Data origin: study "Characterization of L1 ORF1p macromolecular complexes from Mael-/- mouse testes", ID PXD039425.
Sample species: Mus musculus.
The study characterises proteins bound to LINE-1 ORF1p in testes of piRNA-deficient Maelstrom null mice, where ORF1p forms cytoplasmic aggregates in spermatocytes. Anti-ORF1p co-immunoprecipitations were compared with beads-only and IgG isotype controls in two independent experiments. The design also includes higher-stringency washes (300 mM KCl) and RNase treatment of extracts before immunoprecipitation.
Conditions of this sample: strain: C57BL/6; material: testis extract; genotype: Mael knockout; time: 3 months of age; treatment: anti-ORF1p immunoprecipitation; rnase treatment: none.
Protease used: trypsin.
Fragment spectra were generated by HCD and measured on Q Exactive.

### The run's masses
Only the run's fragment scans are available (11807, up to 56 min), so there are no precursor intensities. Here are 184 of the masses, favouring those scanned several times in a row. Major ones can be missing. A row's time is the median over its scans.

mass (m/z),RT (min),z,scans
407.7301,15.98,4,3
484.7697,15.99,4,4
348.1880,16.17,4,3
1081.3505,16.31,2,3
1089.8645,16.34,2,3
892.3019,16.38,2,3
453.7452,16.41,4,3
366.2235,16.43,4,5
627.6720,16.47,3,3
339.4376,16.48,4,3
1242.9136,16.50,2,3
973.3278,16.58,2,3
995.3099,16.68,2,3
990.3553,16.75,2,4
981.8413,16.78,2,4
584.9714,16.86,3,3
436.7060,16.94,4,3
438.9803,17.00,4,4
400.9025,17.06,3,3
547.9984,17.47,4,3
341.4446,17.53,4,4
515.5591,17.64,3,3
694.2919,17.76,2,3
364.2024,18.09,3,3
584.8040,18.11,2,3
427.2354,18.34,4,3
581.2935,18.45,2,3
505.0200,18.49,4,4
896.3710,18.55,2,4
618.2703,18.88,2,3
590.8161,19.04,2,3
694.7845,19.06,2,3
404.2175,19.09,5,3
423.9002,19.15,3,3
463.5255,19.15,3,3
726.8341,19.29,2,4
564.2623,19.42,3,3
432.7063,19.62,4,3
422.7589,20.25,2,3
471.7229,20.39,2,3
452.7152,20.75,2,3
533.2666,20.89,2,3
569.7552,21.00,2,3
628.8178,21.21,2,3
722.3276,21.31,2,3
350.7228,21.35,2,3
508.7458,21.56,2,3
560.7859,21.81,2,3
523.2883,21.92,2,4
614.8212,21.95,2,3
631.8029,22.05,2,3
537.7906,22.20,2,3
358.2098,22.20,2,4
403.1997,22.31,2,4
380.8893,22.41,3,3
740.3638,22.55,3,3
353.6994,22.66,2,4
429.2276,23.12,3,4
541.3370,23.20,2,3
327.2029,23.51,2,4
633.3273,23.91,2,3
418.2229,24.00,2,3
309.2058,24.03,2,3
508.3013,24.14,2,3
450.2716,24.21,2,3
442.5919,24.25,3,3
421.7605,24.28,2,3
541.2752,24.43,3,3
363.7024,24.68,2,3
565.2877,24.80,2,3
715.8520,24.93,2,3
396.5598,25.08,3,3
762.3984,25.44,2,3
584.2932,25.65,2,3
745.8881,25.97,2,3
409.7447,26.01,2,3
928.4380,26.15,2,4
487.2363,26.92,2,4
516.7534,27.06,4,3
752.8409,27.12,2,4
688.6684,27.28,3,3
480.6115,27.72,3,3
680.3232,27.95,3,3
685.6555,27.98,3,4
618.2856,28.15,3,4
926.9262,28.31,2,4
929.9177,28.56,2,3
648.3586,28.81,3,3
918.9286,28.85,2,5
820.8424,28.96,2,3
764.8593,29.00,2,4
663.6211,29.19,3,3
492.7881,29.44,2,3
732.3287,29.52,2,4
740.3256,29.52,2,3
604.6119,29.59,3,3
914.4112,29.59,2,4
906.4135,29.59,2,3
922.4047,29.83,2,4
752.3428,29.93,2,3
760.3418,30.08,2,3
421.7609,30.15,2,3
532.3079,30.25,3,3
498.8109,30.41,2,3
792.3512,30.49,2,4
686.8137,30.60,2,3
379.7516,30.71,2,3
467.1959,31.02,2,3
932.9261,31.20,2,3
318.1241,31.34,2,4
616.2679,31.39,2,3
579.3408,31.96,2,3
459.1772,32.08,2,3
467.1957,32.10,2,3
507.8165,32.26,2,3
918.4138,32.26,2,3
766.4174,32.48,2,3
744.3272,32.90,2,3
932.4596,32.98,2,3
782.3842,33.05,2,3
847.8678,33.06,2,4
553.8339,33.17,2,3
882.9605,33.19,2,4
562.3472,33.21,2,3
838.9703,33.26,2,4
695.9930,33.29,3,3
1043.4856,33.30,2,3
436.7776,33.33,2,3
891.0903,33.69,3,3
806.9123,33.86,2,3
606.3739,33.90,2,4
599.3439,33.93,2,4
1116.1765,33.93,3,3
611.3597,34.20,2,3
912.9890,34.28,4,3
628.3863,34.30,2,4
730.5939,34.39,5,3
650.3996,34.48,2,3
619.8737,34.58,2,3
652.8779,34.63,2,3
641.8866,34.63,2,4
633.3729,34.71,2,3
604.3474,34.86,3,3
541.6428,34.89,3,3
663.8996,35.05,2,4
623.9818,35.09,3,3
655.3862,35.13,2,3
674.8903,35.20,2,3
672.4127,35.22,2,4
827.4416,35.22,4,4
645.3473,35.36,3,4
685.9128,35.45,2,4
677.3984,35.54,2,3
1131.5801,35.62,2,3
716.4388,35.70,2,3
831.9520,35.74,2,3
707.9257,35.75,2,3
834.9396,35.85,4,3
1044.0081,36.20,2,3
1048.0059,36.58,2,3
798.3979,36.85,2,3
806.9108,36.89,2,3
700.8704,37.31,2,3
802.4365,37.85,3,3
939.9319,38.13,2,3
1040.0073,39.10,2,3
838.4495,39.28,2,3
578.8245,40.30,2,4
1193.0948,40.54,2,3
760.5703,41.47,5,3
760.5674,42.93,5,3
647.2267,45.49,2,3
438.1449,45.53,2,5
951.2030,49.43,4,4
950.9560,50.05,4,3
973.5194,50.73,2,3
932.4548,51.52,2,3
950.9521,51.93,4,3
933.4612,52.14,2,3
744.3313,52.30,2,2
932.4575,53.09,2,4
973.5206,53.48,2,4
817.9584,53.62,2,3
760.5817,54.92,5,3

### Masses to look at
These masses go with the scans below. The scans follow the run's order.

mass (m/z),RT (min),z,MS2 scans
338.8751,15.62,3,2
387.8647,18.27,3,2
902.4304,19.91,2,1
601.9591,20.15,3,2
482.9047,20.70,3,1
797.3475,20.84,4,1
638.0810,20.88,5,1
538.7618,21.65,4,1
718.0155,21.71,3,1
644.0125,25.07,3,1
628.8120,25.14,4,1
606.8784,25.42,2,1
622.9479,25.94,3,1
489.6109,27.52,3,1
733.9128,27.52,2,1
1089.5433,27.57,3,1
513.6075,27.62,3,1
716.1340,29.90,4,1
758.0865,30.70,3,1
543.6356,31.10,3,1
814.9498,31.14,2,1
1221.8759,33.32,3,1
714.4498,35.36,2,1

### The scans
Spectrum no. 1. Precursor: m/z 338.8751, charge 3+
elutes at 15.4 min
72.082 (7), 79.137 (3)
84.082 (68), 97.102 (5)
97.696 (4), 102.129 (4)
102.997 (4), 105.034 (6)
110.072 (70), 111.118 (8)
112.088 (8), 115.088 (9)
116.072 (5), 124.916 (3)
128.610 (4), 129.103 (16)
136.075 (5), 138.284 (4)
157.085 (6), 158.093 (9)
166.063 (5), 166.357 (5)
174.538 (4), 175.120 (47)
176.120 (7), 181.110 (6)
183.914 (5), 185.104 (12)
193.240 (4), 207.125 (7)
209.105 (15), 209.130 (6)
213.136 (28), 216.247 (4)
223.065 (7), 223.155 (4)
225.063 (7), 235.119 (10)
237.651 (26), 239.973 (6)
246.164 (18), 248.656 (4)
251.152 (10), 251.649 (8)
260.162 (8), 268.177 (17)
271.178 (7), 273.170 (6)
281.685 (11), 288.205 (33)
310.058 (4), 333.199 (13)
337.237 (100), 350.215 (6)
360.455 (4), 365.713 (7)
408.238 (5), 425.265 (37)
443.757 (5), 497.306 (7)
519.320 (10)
Assignments: 84.08 -> immonium K-NH3; 110.07 -> immonium H; 112.09 -> immonium R-NH3; 158.09 -> y1-NH3+; 175.12 -> y1+; 181.11 -> int. HA-CO; 207.13 -> int. PH-CO; 209.11 -> int. HA; 213.14 -> y3++; 235.12 -> int. PH; 248.66 -> y4++; 251.15 -> b4-H2O++; 251.65 -> b4-NH3++; 260.16 -> b4++; 268.18 -> b2-NH3+; 271.18 -> y2-NH3+; 288.21 -> y2+; 333.20 -> precursor-NH3+++; 365.71 -> y6++; 408.24 -> y3-NH3+; 425.27 -> y3+; 443.76 -> y7++; 519.32 -> b4+
First choice: KRPHAHLR [99%]

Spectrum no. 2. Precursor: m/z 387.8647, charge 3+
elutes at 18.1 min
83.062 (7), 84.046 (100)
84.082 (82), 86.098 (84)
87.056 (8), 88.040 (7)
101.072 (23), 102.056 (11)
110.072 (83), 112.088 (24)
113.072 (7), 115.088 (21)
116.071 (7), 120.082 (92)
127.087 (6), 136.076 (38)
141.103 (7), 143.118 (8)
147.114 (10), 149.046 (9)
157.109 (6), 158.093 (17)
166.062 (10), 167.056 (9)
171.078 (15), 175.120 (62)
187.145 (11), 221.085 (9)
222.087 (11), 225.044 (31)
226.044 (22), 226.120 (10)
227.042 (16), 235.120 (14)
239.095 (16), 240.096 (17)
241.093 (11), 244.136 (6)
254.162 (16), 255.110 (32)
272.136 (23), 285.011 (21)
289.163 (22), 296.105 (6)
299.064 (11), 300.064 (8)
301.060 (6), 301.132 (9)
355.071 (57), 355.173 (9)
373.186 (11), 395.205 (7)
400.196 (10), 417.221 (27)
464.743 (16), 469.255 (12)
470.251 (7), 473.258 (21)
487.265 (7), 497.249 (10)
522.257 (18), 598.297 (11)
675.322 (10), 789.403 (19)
Assignments: 84.05 -> immonium Q-NH3; 87.06 -> immonium N; 88.04 -> immonium D; 101.07 -> immonium Q; 112.09 -> immonium R-NH3; 120.08 -> immonium F; 157.11 -> y1-H2O+; 158.09 -> y1-NH3+; 175.12 -> y1+; 272.14 -> y2-NH3+; 289.16 -> y2+; 355.17 -> b3-H2O+; 373.19 -> b3+; 395.21 -> y6++; 400.20 -> y3-NH3+; 417.22 -> y3+; 464.74 -> y7-NH3++; 473.26 -> y7++; 497.25 -> int. DRPQ; 522.26 -> y8-NH3++; 598.30 -> b5+; 675.32 -> y5-NH3+; 789.40 -> y6+
First choice: TDRPQFQNR [99%]

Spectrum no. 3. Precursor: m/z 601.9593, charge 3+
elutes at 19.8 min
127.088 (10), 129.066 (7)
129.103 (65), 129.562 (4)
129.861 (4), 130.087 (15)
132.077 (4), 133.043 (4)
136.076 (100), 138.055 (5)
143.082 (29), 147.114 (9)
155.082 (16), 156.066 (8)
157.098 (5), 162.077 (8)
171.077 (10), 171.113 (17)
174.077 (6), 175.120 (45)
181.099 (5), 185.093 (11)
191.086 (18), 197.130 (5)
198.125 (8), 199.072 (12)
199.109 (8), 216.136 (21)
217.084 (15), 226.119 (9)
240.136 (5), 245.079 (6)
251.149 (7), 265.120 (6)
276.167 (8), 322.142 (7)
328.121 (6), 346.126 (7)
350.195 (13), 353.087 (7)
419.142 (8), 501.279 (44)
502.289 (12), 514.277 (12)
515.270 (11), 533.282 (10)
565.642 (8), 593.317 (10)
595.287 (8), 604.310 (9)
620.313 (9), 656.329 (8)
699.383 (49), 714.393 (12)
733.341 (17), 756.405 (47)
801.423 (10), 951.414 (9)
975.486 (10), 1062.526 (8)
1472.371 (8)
Assignments: 175.12 -> y1+; 191.09 -> a2+; 276.17 -> y2+; 350.20 -> y6++; 419.14 -> int. SSED; 501.28 -> y4+; 515.27 -> b5-H2O+; 533.28 -> b5+; 620.31 -> b6+; 699.38 -> y6+; 756.41 -> y7+; 951.41 -> b9+
First choice: SMSKVSSEDPGPTPQTR [99%]

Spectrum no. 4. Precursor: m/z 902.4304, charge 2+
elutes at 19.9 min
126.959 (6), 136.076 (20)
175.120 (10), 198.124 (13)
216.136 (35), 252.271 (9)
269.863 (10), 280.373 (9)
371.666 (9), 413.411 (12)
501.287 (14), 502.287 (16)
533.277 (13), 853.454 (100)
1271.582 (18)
Same neutral mass as scan 3, in a different charge state and at about the same time. The peaks in common include scan 3's b5+, y1+ and y4+.
Assignments: 175.12 -> y1+; 198.12 -> int. SK-H2O; 216.14 -> int. SK; 501.29 -> y4+; 533.28 -> b5+; 853.45 -> y8+; 1271.58 -> y12+
First choice: SMSKVSSEDPGPTPQTR [90%]

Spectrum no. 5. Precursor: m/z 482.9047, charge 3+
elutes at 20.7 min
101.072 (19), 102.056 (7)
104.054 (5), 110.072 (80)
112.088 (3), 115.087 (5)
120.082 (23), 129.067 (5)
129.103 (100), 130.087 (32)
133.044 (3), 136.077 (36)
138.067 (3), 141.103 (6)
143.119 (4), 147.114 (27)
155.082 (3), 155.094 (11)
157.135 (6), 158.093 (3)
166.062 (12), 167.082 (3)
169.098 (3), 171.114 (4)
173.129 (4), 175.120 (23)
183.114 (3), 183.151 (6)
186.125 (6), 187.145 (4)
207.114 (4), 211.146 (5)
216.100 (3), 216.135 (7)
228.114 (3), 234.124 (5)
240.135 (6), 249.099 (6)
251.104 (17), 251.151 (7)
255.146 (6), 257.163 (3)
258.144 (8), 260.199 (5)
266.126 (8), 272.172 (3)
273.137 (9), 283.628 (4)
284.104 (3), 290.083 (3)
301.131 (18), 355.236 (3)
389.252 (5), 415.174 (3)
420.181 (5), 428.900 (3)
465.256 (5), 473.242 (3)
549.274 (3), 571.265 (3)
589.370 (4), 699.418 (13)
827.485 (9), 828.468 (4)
Assignments: 101.07 -> immonium Q; 104.05 -> immonium M; 110.07 -> immonium H; 120.08 -> immonium F; 129.10 -> y1-H2O+; 130.09 -> y1-NH3+; 136.08 -> immonium Y; 147.11 -> y1+; 251.15 -> b2+; 257.16 -> y2-H2O+; 258.14 -> y2-NH3+
First choice: IHYHQMQSFQK [60%]

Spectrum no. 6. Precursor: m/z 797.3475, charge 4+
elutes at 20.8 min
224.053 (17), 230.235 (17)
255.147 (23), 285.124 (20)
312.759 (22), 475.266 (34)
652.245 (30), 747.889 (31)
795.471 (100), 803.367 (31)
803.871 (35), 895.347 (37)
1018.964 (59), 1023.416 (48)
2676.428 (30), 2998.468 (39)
Assignments: 255.15 -> y2-NH3+; 475.27 -> y8++; 803.37 -> y14++; 803.87 -> y14++ isotope; 895.35 -> b8+; 1023.42 -> b9+
First choice: KEC[Carbamidomethyl]SESSSQQSSQQSSHDDDSSRFLSPR [60%]

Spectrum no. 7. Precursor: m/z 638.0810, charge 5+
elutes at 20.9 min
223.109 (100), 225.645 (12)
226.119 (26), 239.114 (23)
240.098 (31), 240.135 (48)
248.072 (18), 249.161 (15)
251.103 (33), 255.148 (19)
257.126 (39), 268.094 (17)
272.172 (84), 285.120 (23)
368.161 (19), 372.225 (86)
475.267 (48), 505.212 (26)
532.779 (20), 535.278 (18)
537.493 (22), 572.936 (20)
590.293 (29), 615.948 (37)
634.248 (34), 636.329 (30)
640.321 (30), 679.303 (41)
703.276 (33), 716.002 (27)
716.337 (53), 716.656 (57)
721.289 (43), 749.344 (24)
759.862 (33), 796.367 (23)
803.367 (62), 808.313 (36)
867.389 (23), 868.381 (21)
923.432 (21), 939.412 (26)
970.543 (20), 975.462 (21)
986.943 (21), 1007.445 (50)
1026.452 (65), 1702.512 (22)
Assignments: 240.14 -> b2-H2O+; 255.15 -> y2-NH3+; 272.17 -> y2+; 475.27 -> y8++; 505.21 -> b4+; 532.78 -> y9++; 590.29 -> y10++; 634.25 -> b5+; 679.30 -> y18+++; 703.28 -> b6-H2O+; 716.34 -> y12++; 721.29 -> b6+; 759.86 -> y13++; 803.37 -> y14++; 808.31 -> b7+; 867.39 -> y15++
First choice: KEC[Carbamidomethyl]SESSSQQSSQQSSHDDDSSRFLSPR [90%]

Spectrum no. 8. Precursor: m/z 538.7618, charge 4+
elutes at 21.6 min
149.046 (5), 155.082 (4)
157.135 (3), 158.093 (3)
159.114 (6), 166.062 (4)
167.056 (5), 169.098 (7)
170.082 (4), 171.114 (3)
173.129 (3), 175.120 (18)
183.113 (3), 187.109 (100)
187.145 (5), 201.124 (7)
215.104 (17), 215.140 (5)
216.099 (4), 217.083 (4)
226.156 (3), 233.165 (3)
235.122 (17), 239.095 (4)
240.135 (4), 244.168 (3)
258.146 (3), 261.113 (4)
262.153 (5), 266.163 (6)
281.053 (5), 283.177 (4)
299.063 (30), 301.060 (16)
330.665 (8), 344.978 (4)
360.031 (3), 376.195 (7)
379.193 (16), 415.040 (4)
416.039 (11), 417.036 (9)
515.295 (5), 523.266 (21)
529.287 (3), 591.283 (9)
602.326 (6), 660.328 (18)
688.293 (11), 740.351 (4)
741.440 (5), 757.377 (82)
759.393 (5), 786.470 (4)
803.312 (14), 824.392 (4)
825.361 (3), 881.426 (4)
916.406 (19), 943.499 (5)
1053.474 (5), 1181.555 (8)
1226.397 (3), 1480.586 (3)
Assignments: 158.09 -> y1-NH3+; 175.12 -> y1+; 187.11 -> a2+; 215.10 -> b2+; 217.08 -> int. ES; 226.16 -> int. KP; 235.12 -> int. PH; 262.15 -> y2+; 266.16 -> int. HK; 330.67 -> y5++; 376.20 -> y3+; 379.19 -> y6++; 523.27 -> y4+; 660.33 -> y5+; 740.35 -> y6-NH3+; 757.38 -> y6+
First choice: DVLDEESRADHKPHFNSR [90%]

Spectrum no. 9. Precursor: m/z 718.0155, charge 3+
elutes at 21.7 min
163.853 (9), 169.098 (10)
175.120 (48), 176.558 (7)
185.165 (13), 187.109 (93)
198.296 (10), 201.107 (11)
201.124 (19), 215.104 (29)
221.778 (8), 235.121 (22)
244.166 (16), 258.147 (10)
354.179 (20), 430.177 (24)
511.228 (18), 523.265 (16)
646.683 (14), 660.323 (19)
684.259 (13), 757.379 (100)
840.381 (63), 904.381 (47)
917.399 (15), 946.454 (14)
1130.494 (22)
Same neutral mass as scan 8, at another charge and at about the same time. The peaks in common include that scan's b2+, y1+, y4+, y5+ and y6+.
Assignments: 175.12 -> y1+; 187.11 -> a2+; 215.10 -> b2+; 235.12 -> int. PH; 523.27 -> y4+; 660.32 -> y5+; 757.38 -> y6+; 1130.49 -> b10+
First choice: DVLDEESRADHKPHFNSR [90%]

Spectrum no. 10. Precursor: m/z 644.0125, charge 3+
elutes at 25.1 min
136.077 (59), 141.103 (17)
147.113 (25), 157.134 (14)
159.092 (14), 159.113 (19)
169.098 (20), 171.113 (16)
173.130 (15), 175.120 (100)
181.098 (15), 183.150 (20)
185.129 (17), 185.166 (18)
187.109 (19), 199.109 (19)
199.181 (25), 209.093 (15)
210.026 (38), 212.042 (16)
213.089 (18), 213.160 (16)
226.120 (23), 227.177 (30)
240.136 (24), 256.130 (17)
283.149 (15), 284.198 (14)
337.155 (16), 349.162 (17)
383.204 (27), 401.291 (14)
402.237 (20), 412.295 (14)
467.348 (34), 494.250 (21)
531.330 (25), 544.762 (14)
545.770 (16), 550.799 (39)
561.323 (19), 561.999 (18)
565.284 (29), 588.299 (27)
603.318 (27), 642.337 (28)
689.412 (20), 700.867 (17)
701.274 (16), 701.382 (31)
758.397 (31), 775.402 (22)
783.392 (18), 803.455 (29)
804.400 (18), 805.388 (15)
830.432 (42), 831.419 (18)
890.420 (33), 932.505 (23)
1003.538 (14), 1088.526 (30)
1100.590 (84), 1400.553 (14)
Assignments: 175.12 -> y1+; 199.11 -> b2-NH3+; 401.29 -> y3+; 402.24 -> b4+; 550.80 -> y9++; 561.32 -> y4+; 588.30 -> b6+; 689.41 -> y5+; 701.38 -> b7+; 803.46 -> y6+; 830.43 -> b8+; 932.51 -> y7+; 1003.54 -> y8+; 1100.59 -> y9+
First choice: KSSVEGLEPAENKC[Carbamidomethyl]LLR [99%]

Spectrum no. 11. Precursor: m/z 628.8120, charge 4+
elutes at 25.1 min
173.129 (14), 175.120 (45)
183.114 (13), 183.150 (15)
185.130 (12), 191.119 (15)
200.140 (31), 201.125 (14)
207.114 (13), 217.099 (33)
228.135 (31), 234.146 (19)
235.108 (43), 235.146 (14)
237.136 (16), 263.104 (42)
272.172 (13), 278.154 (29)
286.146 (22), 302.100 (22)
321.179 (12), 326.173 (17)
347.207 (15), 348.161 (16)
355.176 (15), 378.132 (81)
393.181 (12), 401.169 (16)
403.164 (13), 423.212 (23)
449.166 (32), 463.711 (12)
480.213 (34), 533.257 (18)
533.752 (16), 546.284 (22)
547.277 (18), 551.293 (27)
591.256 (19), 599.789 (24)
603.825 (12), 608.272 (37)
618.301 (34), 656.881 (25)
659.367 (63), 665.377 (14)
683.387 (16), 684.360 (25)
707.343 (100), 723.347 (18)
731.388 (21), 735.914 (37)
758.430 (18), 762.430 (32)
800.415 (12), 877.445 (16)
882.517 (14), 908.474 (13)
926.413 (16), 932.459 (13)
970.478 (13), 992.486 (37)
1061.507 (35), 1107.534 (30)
Assignments: 175.12 -> y1+; 348.16 -> b3+; 546.28 -> y4+; 603.83 -> y10++; 659.37 -> y5+; 723.35 -> b8-CH4SO+; 758.43 -> y6+
First choice: M[Oxidation]SIASSHGGHPLDVPDHVIAYHR [90%]
Another precursor seems to contribute: NREFALSNEHYSLSSK, 3+, precursor 627.98. Ions: 234.15 -> y2+; 321.18 -> y3+; 618.30 -> b5+; 684.36 -> y6+; 731.39 -> b6+; 932.46 -> b8+; 1061.51 -> b9+

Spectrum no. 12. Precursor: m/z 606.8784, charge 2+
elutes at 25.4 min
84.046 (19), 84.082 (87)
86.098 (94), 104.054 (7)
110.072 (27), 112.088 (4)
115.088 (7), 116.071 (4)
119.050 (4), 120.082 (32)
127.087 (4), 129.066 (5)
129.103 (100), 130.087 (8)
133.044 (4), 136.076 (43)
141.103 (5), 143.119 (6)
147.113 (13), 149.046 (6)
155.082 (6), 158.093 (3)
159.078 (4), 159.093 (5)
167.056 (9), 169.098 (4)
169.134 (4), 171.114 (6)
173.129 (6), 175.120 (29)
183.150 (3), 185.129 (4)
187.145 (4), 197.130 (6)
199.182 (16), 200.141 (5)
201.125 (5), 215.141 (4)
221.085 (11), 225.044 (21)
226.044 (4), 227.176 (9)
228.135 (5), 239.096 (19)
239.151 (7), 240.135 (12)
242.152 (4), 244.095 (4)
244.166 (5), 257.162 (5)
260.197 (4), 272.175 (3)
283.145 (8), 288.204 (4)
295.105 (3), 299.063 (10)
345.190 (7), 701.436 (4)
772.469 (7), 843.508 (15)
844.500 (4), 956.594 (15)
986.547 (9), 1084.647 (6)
Assignments: 84.05 -> immonium Q-NH3; 84.08 -> immonium K-NH3; 86.10 -> immonium L/I; 112.09 -> immonium R-NH3; 158.09 -> y1-NH3+; 175.12 -> y1+; 239.15 -> b2-H2O+; 240.14 -> b2-NH3+; 257.16 -> b2+; 288.20 -> y2+; 701.44 -> y6+; 772.47 -> y7+; 843.51 -> y8+; 956.59 -> y9+; 1084.65 -> y10+
First choice: KQLAALTQAIR [99%]

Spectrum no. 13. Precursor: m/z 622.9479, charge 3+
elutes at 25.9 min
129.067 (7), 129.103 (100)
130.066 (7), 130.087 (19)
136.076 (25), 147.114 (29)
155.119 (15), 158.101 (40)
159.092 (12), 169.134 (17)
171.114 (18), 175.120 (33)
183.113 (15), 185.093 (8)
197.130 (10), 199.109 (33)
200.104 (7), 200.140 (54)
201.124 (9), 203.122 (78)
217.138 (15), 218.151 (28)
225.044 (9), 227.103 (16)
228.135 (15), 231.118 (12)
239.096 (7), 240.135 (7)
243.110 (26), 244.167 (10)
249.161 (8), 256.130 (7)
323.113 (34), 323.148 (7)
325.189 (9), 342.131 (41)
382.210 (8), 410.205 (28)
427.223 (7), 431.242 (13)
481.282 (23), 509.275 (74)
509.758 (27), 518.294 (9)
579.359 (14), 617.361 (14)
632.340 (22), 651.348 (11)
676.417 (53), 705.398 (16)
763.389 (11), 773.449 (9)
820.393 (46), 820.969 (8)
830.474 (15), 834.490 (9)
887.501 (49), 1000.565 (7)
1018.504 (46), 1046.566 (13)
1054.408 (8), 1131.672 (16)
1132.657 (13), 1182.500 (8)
Assignments: 129.10 -> y1-H2O+; 130.09 -> y1-NH3+; 147.11 -> y1+; 159.09 -> immonium W; 200.14 -> y2-H2O+; 201.12 -> y2-NH3+; 203.12 -> a2+; 218.15 -> y2+; 231.12 -> b2+; 1054.41 -> y8+; 1182.50 -> y9+
First choice: MVPEDIKTC[Carbamidomethyl]C[Carbamidomethyl]NWDAK [90%]
Another precursor seems to contribute: NLPPSGAVPVTGTPPHVVK, 3+, precursor 623.02. Ions: 228.14 -> b2+; 325.19 -> b3+; 509.28 -> b5+; 676.42 -> y6+; 834.49 -> y8+

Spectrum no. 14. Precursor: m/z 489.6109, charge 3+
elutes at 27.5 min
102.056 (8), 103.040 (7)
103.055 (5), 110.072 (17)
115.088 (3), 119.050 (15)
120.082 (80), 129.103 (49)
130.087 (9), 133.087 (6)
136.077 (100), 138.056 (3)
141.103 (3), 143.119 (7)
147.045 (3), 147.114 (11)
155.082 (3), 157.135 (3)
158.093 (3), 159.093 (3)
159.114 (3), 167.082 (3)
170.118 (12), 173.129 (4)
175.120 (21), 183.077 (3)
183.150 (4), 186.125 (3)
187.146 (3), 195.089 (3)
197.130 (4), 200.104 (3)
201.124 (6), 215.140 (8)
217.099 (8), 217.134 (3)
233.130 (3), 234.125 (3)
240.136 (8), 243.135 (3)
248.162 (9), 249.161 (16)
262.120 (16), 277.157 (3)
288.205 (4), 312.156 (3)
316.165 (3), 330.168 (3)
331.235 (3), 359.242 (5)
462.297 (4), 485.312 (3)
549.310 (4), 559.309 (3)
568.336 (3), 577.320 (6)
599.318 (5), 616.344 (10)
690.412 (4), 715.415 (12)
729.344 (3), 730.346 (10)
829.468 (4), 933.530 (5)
Assignments: 102.06 -> immonium E; 129.10 -> y1-H2O+; 130.09 -> y1-NH3+; 136.08 -> immonium Y; 147.11 -> y1+; 248.16 -> y2+; 249.16 -> a2+; 277.16 -> b2+; 312.16 -> int. LDT-H2O; 330.17 -> int. LDT; 462.30 -> y4+; 559.31 -> y5-H2O+; 577.32 -> y5+; 690.41 -> y6+; 829.47 -> y8-NH3+; 933.53 -> y9+
First choice: YLEKSGVLDTLTK [99%]

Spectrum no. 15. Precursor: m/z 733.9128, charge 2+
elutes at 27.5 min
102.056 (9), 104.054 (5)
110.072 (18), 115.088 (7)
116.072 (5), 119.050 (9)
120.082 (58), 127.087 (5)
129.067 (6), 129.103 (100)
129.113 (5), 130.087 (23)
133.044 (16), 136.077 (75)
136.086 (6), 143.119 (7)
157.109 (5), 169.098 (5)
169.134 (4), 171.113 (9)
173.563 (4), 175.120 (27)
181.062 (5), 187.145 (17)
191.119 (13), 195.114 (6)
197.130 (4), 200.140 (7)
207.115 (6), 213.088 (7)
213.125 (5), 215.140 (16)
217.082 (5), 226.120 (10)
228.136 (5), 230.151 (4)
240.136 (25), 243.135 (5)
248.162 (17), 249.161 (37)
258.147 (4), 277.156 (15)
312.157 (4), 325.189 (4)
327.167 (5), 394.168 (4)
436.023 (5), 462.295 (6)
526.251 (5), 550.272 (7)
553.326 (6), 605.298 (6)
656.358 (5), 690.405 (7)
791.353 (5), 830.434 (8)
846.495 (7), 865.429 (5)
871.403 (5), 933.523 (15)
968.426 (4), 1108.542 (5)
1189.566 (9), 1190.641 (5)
The same neutral mass as scan 14, in a different charge state and at about the same time. Recurring here: that scan's b2+, y2+, y4+, y6+ and y9+.
Assignments: 102.06 -> immonium E; 129.10 -> y1-H2O+; 130.09 -> y1-NH3+; 136.08 -> immonium Y; 230.15 -> y2-H2O+; 248.16 -> y2+; 249.16 -> a2+; 277.16 -> b2+; 462.30 -> y4+; 690.41 -> y6+; 846.50 -> y8+; 933.52 -> y9+; 1190.64 -> y11+
First choice: YLEKSGVLDTLTK [99%]

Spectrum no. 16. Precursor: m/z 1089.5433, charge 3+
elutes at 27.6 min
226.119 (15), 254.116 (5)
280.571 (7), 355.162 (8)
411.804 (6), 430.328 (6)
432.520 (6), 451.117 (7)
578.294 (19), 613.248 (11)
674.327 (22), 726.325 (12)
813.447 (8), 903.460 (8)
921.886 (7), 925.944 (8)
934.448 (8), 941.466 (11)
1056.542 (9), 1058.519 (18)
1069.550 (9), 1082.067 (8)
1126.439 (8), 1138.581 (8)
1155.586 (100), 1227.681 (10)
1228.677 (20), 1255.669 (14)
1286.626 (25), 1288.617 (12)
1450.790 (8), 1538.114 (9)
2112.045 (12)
Assignments: 226.12 -> int. PQ; 355.16 -> int. PQE; 578.29 -> y11++; 613.25 -> int. PQEEE; 674.33 -> y6+; 925.94 -> b16-NH3++; 934.45 -> b16++; 941.47 -> b8+; 1058.52 -> y10+; 1069.55 -> b9+; 1138.58 -> b10-H2O+; 1155.59 -> y11+; 1227.68 -> a11+; 1255.67 -> b11+; 1286.63 -> y12+; 1288.62 -> b23-NH3++; 2112.05 -> b18+
First choice: VRIEAENEKSVPQEEEIMPPSSLPSNNSR [90%]

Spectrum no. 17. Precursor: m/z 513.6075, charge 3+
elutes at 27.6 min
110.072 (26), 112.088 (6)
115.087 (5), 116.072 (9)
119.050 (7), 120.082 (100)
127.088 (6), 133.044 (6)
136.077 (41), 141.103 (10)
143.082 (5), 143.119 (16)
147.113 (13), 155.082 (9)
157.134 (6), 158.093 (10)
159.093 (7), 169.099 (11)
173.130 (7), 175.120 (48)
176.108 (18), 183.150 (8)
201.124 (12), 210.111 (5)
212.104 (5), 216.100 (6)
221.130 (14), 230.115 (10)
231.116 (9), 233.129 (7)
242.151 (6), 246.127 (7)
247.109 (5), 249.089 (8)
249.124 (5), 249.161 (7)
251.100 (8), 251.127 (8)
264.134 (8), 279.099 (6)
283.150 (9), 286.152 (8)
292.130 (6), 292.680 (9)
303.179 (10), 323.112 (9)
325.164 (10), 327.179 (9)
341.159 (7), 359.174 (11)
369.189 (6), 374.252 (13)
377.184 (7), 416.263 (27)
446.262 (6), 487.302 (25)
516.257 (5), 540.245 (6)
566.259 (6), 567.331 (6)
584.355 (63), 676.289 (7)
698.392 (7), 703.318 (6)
Assignments: 112.09 -> immonium R-NH3; 120.08 -> immonium F; 136.08 -> immonium Y; 141.10 -> int. PA-CO; 158.09 -> y1-NH3+; 169.10 -> int. PA; 173.13 -> int. LS-CO; 175.12 -> y1+; 201.12 -> int. LS; 212.10 -> int. NP; 216.10 -> int. TN; 221.13 -> a2+; 230.12 -> int. TQ; 231.12 -> b2-H2O+; 242.15 -> int. LQ; 249.12 -> b2+; 264.13 -> int. QY-CO; 286.15 -> y2-NH3+; 292.13 -> int. QY; 292.68 -> y5++; 303.18 -> y2+; 359.17 -> b3-H2O+; 377.18 -> b3+; 416.26 -> y3+; 487.30 -> y4+; 540.25 -> b4+; 567.33 -> y5-NH3+; 584.36 -> y5+; 698.39 -> y6+
First choice: FTQYLSTNPALQR [99%]

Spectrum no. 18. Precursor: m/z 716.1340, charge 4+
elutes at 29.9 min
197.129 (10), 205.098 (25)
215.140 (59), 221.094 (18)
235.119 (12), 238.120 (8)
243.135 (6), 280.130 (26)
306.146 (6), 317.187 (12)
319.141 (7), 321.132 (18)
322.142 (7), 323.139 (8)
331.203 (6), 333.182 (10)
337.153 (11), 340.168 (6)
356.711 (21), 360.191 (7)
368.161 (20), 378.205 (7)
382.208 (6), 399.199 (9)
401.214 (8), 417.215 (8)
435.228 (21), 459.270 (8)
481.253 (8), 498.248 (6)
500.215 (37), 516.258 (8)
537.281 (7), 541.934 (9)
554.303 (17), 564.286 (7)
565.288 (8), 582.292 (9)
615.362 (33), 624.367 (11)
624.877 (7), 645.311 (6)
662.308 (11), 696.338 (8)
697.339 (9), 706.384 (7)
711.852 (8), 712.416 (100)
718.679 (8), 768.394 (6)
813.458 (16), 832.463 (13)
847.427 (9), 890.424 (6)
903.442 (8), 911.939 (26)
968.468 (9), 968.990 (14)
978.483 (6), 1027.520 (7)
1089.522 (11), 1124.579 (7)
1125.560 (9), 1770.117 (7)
Assignments: 331.20 -> y3+; 356.71 -> y7++; 382.21 -> int. PGVQ; 459.27 -> y4+; 498.25 -> b5-H2O+; 516.26 -> b5+; 565.29 -> b16+++; 615.36 -> y6+; 645.31 -> b6+; 662.31 -> b12++; 711.85 -> b13++; 712.42 -> y7+; 768.39 -> b14++; 813.46 -> y8+; 847.43 -> b16++; 903.44 -> b17-NH3++; 911.94 -> b17++; 968.47 -> b18++; 1089.52 -> b10+
First choice: MGQKAETQSQPHVLSAELLTPGVQGVR [99%]

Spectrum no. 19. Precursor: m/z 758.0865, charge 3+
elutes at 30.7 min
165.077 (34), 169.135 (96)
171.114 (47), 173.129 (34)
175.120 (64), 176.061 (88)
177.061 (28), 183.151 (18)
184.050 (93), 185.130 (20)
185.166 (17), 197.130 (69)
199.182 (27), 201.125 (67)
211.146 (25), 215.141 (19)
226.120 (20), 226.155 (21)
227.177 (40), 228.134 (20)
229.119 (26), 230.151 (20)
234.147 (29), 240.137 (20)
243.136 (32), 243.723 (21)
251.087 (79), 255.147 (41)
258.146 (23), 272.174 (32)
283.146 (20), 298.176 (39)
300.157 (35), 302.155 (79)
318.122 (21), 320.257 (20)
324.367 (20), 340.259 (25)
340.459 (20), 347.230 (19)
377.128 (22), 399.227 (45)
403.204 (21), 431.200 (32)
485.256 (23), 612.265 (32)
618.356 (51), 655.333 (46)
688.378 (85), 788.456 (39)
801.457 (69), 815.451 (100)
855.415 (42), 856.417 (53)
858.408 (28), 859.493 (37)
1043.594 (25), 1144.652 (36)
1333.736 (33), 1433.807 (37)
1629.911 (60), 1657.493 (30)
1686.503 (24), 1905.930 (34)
Assignments: 175.12 -> y1+; 298.18 -> int. PVT; 300.16 -> int. GLE; 302.16 -> b3+; 399.23 -> int. GLEV; 403.20 -> a4+; 431.20 -> b4+; 688.38 -> y6+; 801.46 -> y7+; 815.45 -> y15++; 1043.59 -> y9+; 1144.65 -> y10+; 1433.81 -> y13+; 1629.91 -> y15+
First choice: MGLEVIPVTSTTNKITVQQGR [90%]

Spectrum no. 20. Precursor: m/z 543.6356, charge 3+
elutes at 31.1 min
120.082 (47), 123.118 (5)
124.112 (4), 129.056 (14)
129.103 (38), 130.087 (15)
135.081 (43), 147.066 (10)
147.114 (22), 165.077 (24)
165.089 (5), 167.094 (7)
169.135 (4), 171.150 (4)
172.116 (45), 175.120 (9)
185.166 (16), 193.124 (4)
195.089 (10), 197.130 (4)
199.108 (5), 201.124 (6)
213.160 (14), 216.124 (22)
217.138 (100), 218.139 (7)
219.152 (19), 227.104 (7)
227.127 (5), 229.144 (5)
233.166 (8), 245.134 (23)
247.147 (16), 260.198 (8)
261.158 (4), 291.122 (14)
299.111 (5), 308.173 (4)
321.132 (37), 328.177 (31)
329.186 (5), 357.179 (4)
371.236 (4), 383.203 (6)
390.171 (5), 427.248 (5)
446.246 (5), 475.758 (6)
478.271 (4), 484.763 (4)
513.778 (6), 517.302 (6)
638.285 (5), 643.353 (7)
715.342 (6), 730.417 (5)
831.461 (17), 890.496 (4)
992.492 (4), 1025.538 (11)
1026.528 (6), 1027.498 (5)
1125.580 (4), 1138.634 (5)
Assignments: 120.08 -> immonium F; 129.10 -> y1-H2O+; 130.09 -> y1-NH3+; 147.11 -> y1+; 217.14 -> a2+; 245.13 -> b2+; 260.20 -> y2+; 308.17 -> int. LGH; 357.18 -> int. VEQ; 371.24 -> y3-NH3+; 475.76 -> y8-H2O++; 484.76 -> y8++; 517.30 -> y4+; 643.35 -> y11++; 730.42 -> y6+; 831.46 -> y7+; 1025.54 -> y9+; 1138.63 -> y10+
First choice: MLVFLGHTNVEQIK [99%]

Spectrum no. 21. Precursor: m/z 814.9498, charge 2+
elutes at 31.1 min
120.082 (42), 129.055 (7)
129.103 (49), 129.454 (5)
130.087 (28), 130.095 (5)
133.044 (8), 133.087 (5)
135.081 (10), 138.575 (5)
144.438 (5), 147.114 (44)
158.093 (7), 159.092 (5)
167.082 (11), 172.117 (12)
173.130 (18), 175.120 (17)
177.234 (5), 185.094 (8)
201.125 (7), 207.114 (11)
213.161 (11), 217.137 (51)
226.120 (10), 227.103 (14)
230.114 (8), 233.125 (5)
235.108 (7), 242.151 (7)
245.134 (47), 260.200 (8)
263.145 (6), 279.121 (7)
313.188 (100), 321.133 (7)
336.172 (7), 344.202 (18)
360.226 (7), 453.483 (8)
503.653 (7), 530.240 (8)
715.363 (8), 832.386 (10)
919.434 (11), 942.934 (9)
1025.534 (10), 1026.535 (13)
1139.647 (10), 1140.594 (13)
Same neutral mass as scan 20, in a different charge state and at about the same time. Recurring here: scan 20's b2+, y1+ and y2+.
Assignments: 120.08 -> immonium F; 129.10 -> y1-H2O+; 130.09 -> y1-NH3+; 147.11 -> y1+; 217.14 -> a2+; 245.13 -> b2+; 260.20 -> y2+; 344.20 -> b3+
First choice: MLVFLGHTNVEQIK [90%]

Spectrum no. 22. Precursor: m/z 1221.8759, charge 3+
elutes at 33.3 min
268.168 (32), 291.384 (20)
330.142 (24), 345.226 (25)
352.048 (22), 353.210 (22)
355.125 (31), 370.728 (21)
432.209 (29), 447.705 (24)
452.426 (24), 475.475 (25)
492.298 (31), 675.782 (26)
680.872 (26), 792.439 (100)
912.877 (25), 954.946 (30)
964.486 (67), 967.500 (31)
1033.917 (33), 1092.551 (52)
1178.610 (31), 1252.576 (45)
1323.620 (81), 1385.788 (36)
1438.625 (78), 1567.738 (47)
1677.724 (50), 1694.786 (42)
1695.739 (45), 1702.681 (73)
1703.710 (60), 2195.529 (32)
Assignments: 268.17 -> int. PAV; 330.14 -> int. SQN; 345.23 -> y3+; 353.21 -> y7++; 432.21 -> b4+; 492.30 -> y4+; 792.44 -> y8+; 964.49 -> y10+; 1092.55 -> y11+; 1252.58 -> y12+; 1323.62 -> y13+; 1438.63 -> y14+; 1677.72 -> y16-NH3+; 1694.79 -> y16+; 1695.74 -> b32++; 1702.68 -> b15+
First choice: KDTSPFSQNMFC[Carbamidomethyl]SGDPAVQQDAC[Carbamidomethyl]QGDSGGVFAVR [90%]

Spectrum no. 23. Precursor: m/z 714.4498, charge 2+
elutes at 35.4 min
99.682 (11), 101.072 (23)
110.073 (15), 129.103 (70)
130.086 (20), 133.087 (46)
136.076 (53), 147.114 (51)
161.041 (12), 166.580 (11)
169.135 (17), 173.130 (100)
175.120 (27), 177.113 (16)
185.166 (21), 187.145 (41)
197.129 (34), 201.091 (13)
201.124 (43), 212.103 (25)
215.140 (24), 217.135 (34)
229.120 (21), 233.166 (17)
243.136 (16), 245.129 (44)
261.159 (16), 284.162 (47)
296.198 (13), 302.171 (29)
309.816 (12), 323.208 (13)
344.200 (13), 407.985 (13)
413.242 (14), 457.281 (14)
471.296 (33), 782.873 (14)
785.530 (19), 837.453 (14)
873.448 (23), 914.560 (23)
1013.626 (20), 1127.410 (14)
Assignments: 101.07 -> immonium Q; 129.10 -> y1-H2O+; 130.09 -> y1-NH3+; 147.11 -> y1+; 173.13 -> a2+; 201.12 -> b2+; 284.16 -> b3-H2O+; 302.17 -> b3+; 413.24 -> int. LVEA; 785.53 -> y7+; 914.56 -> y8+; 1013.63 -> y9+
First choice: TVTLVEAIKQVVK [99%]

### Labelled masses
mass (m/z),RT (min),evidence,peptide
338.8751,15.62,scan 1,KRPHAHLR
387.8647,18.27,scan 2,TDRPQFQNR
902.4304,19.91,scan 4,SMSKVSSEDPGPTPQTR
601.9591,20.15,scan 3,SMSKVSSEDPGPTPQTR
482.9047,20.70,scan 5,IHYHQMQSFQK (uncertain)
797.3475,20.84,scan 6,KEC[Carbamidomethyl]SESSSQQSSQQSSHDDDSSRFLSPR (uncertain)
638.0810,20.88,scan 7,KEC[Carbamidomethyl]SESSSQQSSQQSSHDDDSSRFLSPR
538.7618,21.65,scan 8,DVLDEESRADHKPHFNSR
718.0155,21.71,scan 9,DVLDEESRADHKPHFNSR
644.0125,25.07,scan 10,KSSVEGLEPAENKC[Carbamidomethyl]LLR
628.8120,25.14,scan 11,M[Oxidation]SIASSHGGHPLDVPDHVIAYHR
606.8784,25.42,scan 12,KQLAALTQAIR
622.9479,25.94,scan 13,MVPEDIKTC[Carbamidomethyl]C[Carbamidomethyl]NWDAK
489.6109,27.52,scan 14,YLEKSGVLDTLTK
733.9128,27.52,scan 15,YLEKSGVLDTLTK
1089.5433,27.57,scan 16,VRIEAENEKSVPQEEEIMPPSSLPSNNSR
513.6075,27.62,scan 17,FTQYLSTNPALQR
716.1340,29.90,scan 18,MGQKAETQSQPHVLSAELLTPGVQGVR
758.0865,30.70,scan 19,MGLEVIPVTSTTNKITVQQGR
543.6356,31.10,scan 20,MLVFLGHTNVEQIK
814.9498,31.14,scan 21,MLVFLGHTNVEQIK
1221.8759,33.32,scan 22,KDTSPFSQNMFC[Carbamidomethyl]SGDPAVQQDAC[Carbamidomethyl]QGDSGGVFAVR
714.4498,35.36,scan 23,TVTLVEAIKQVVK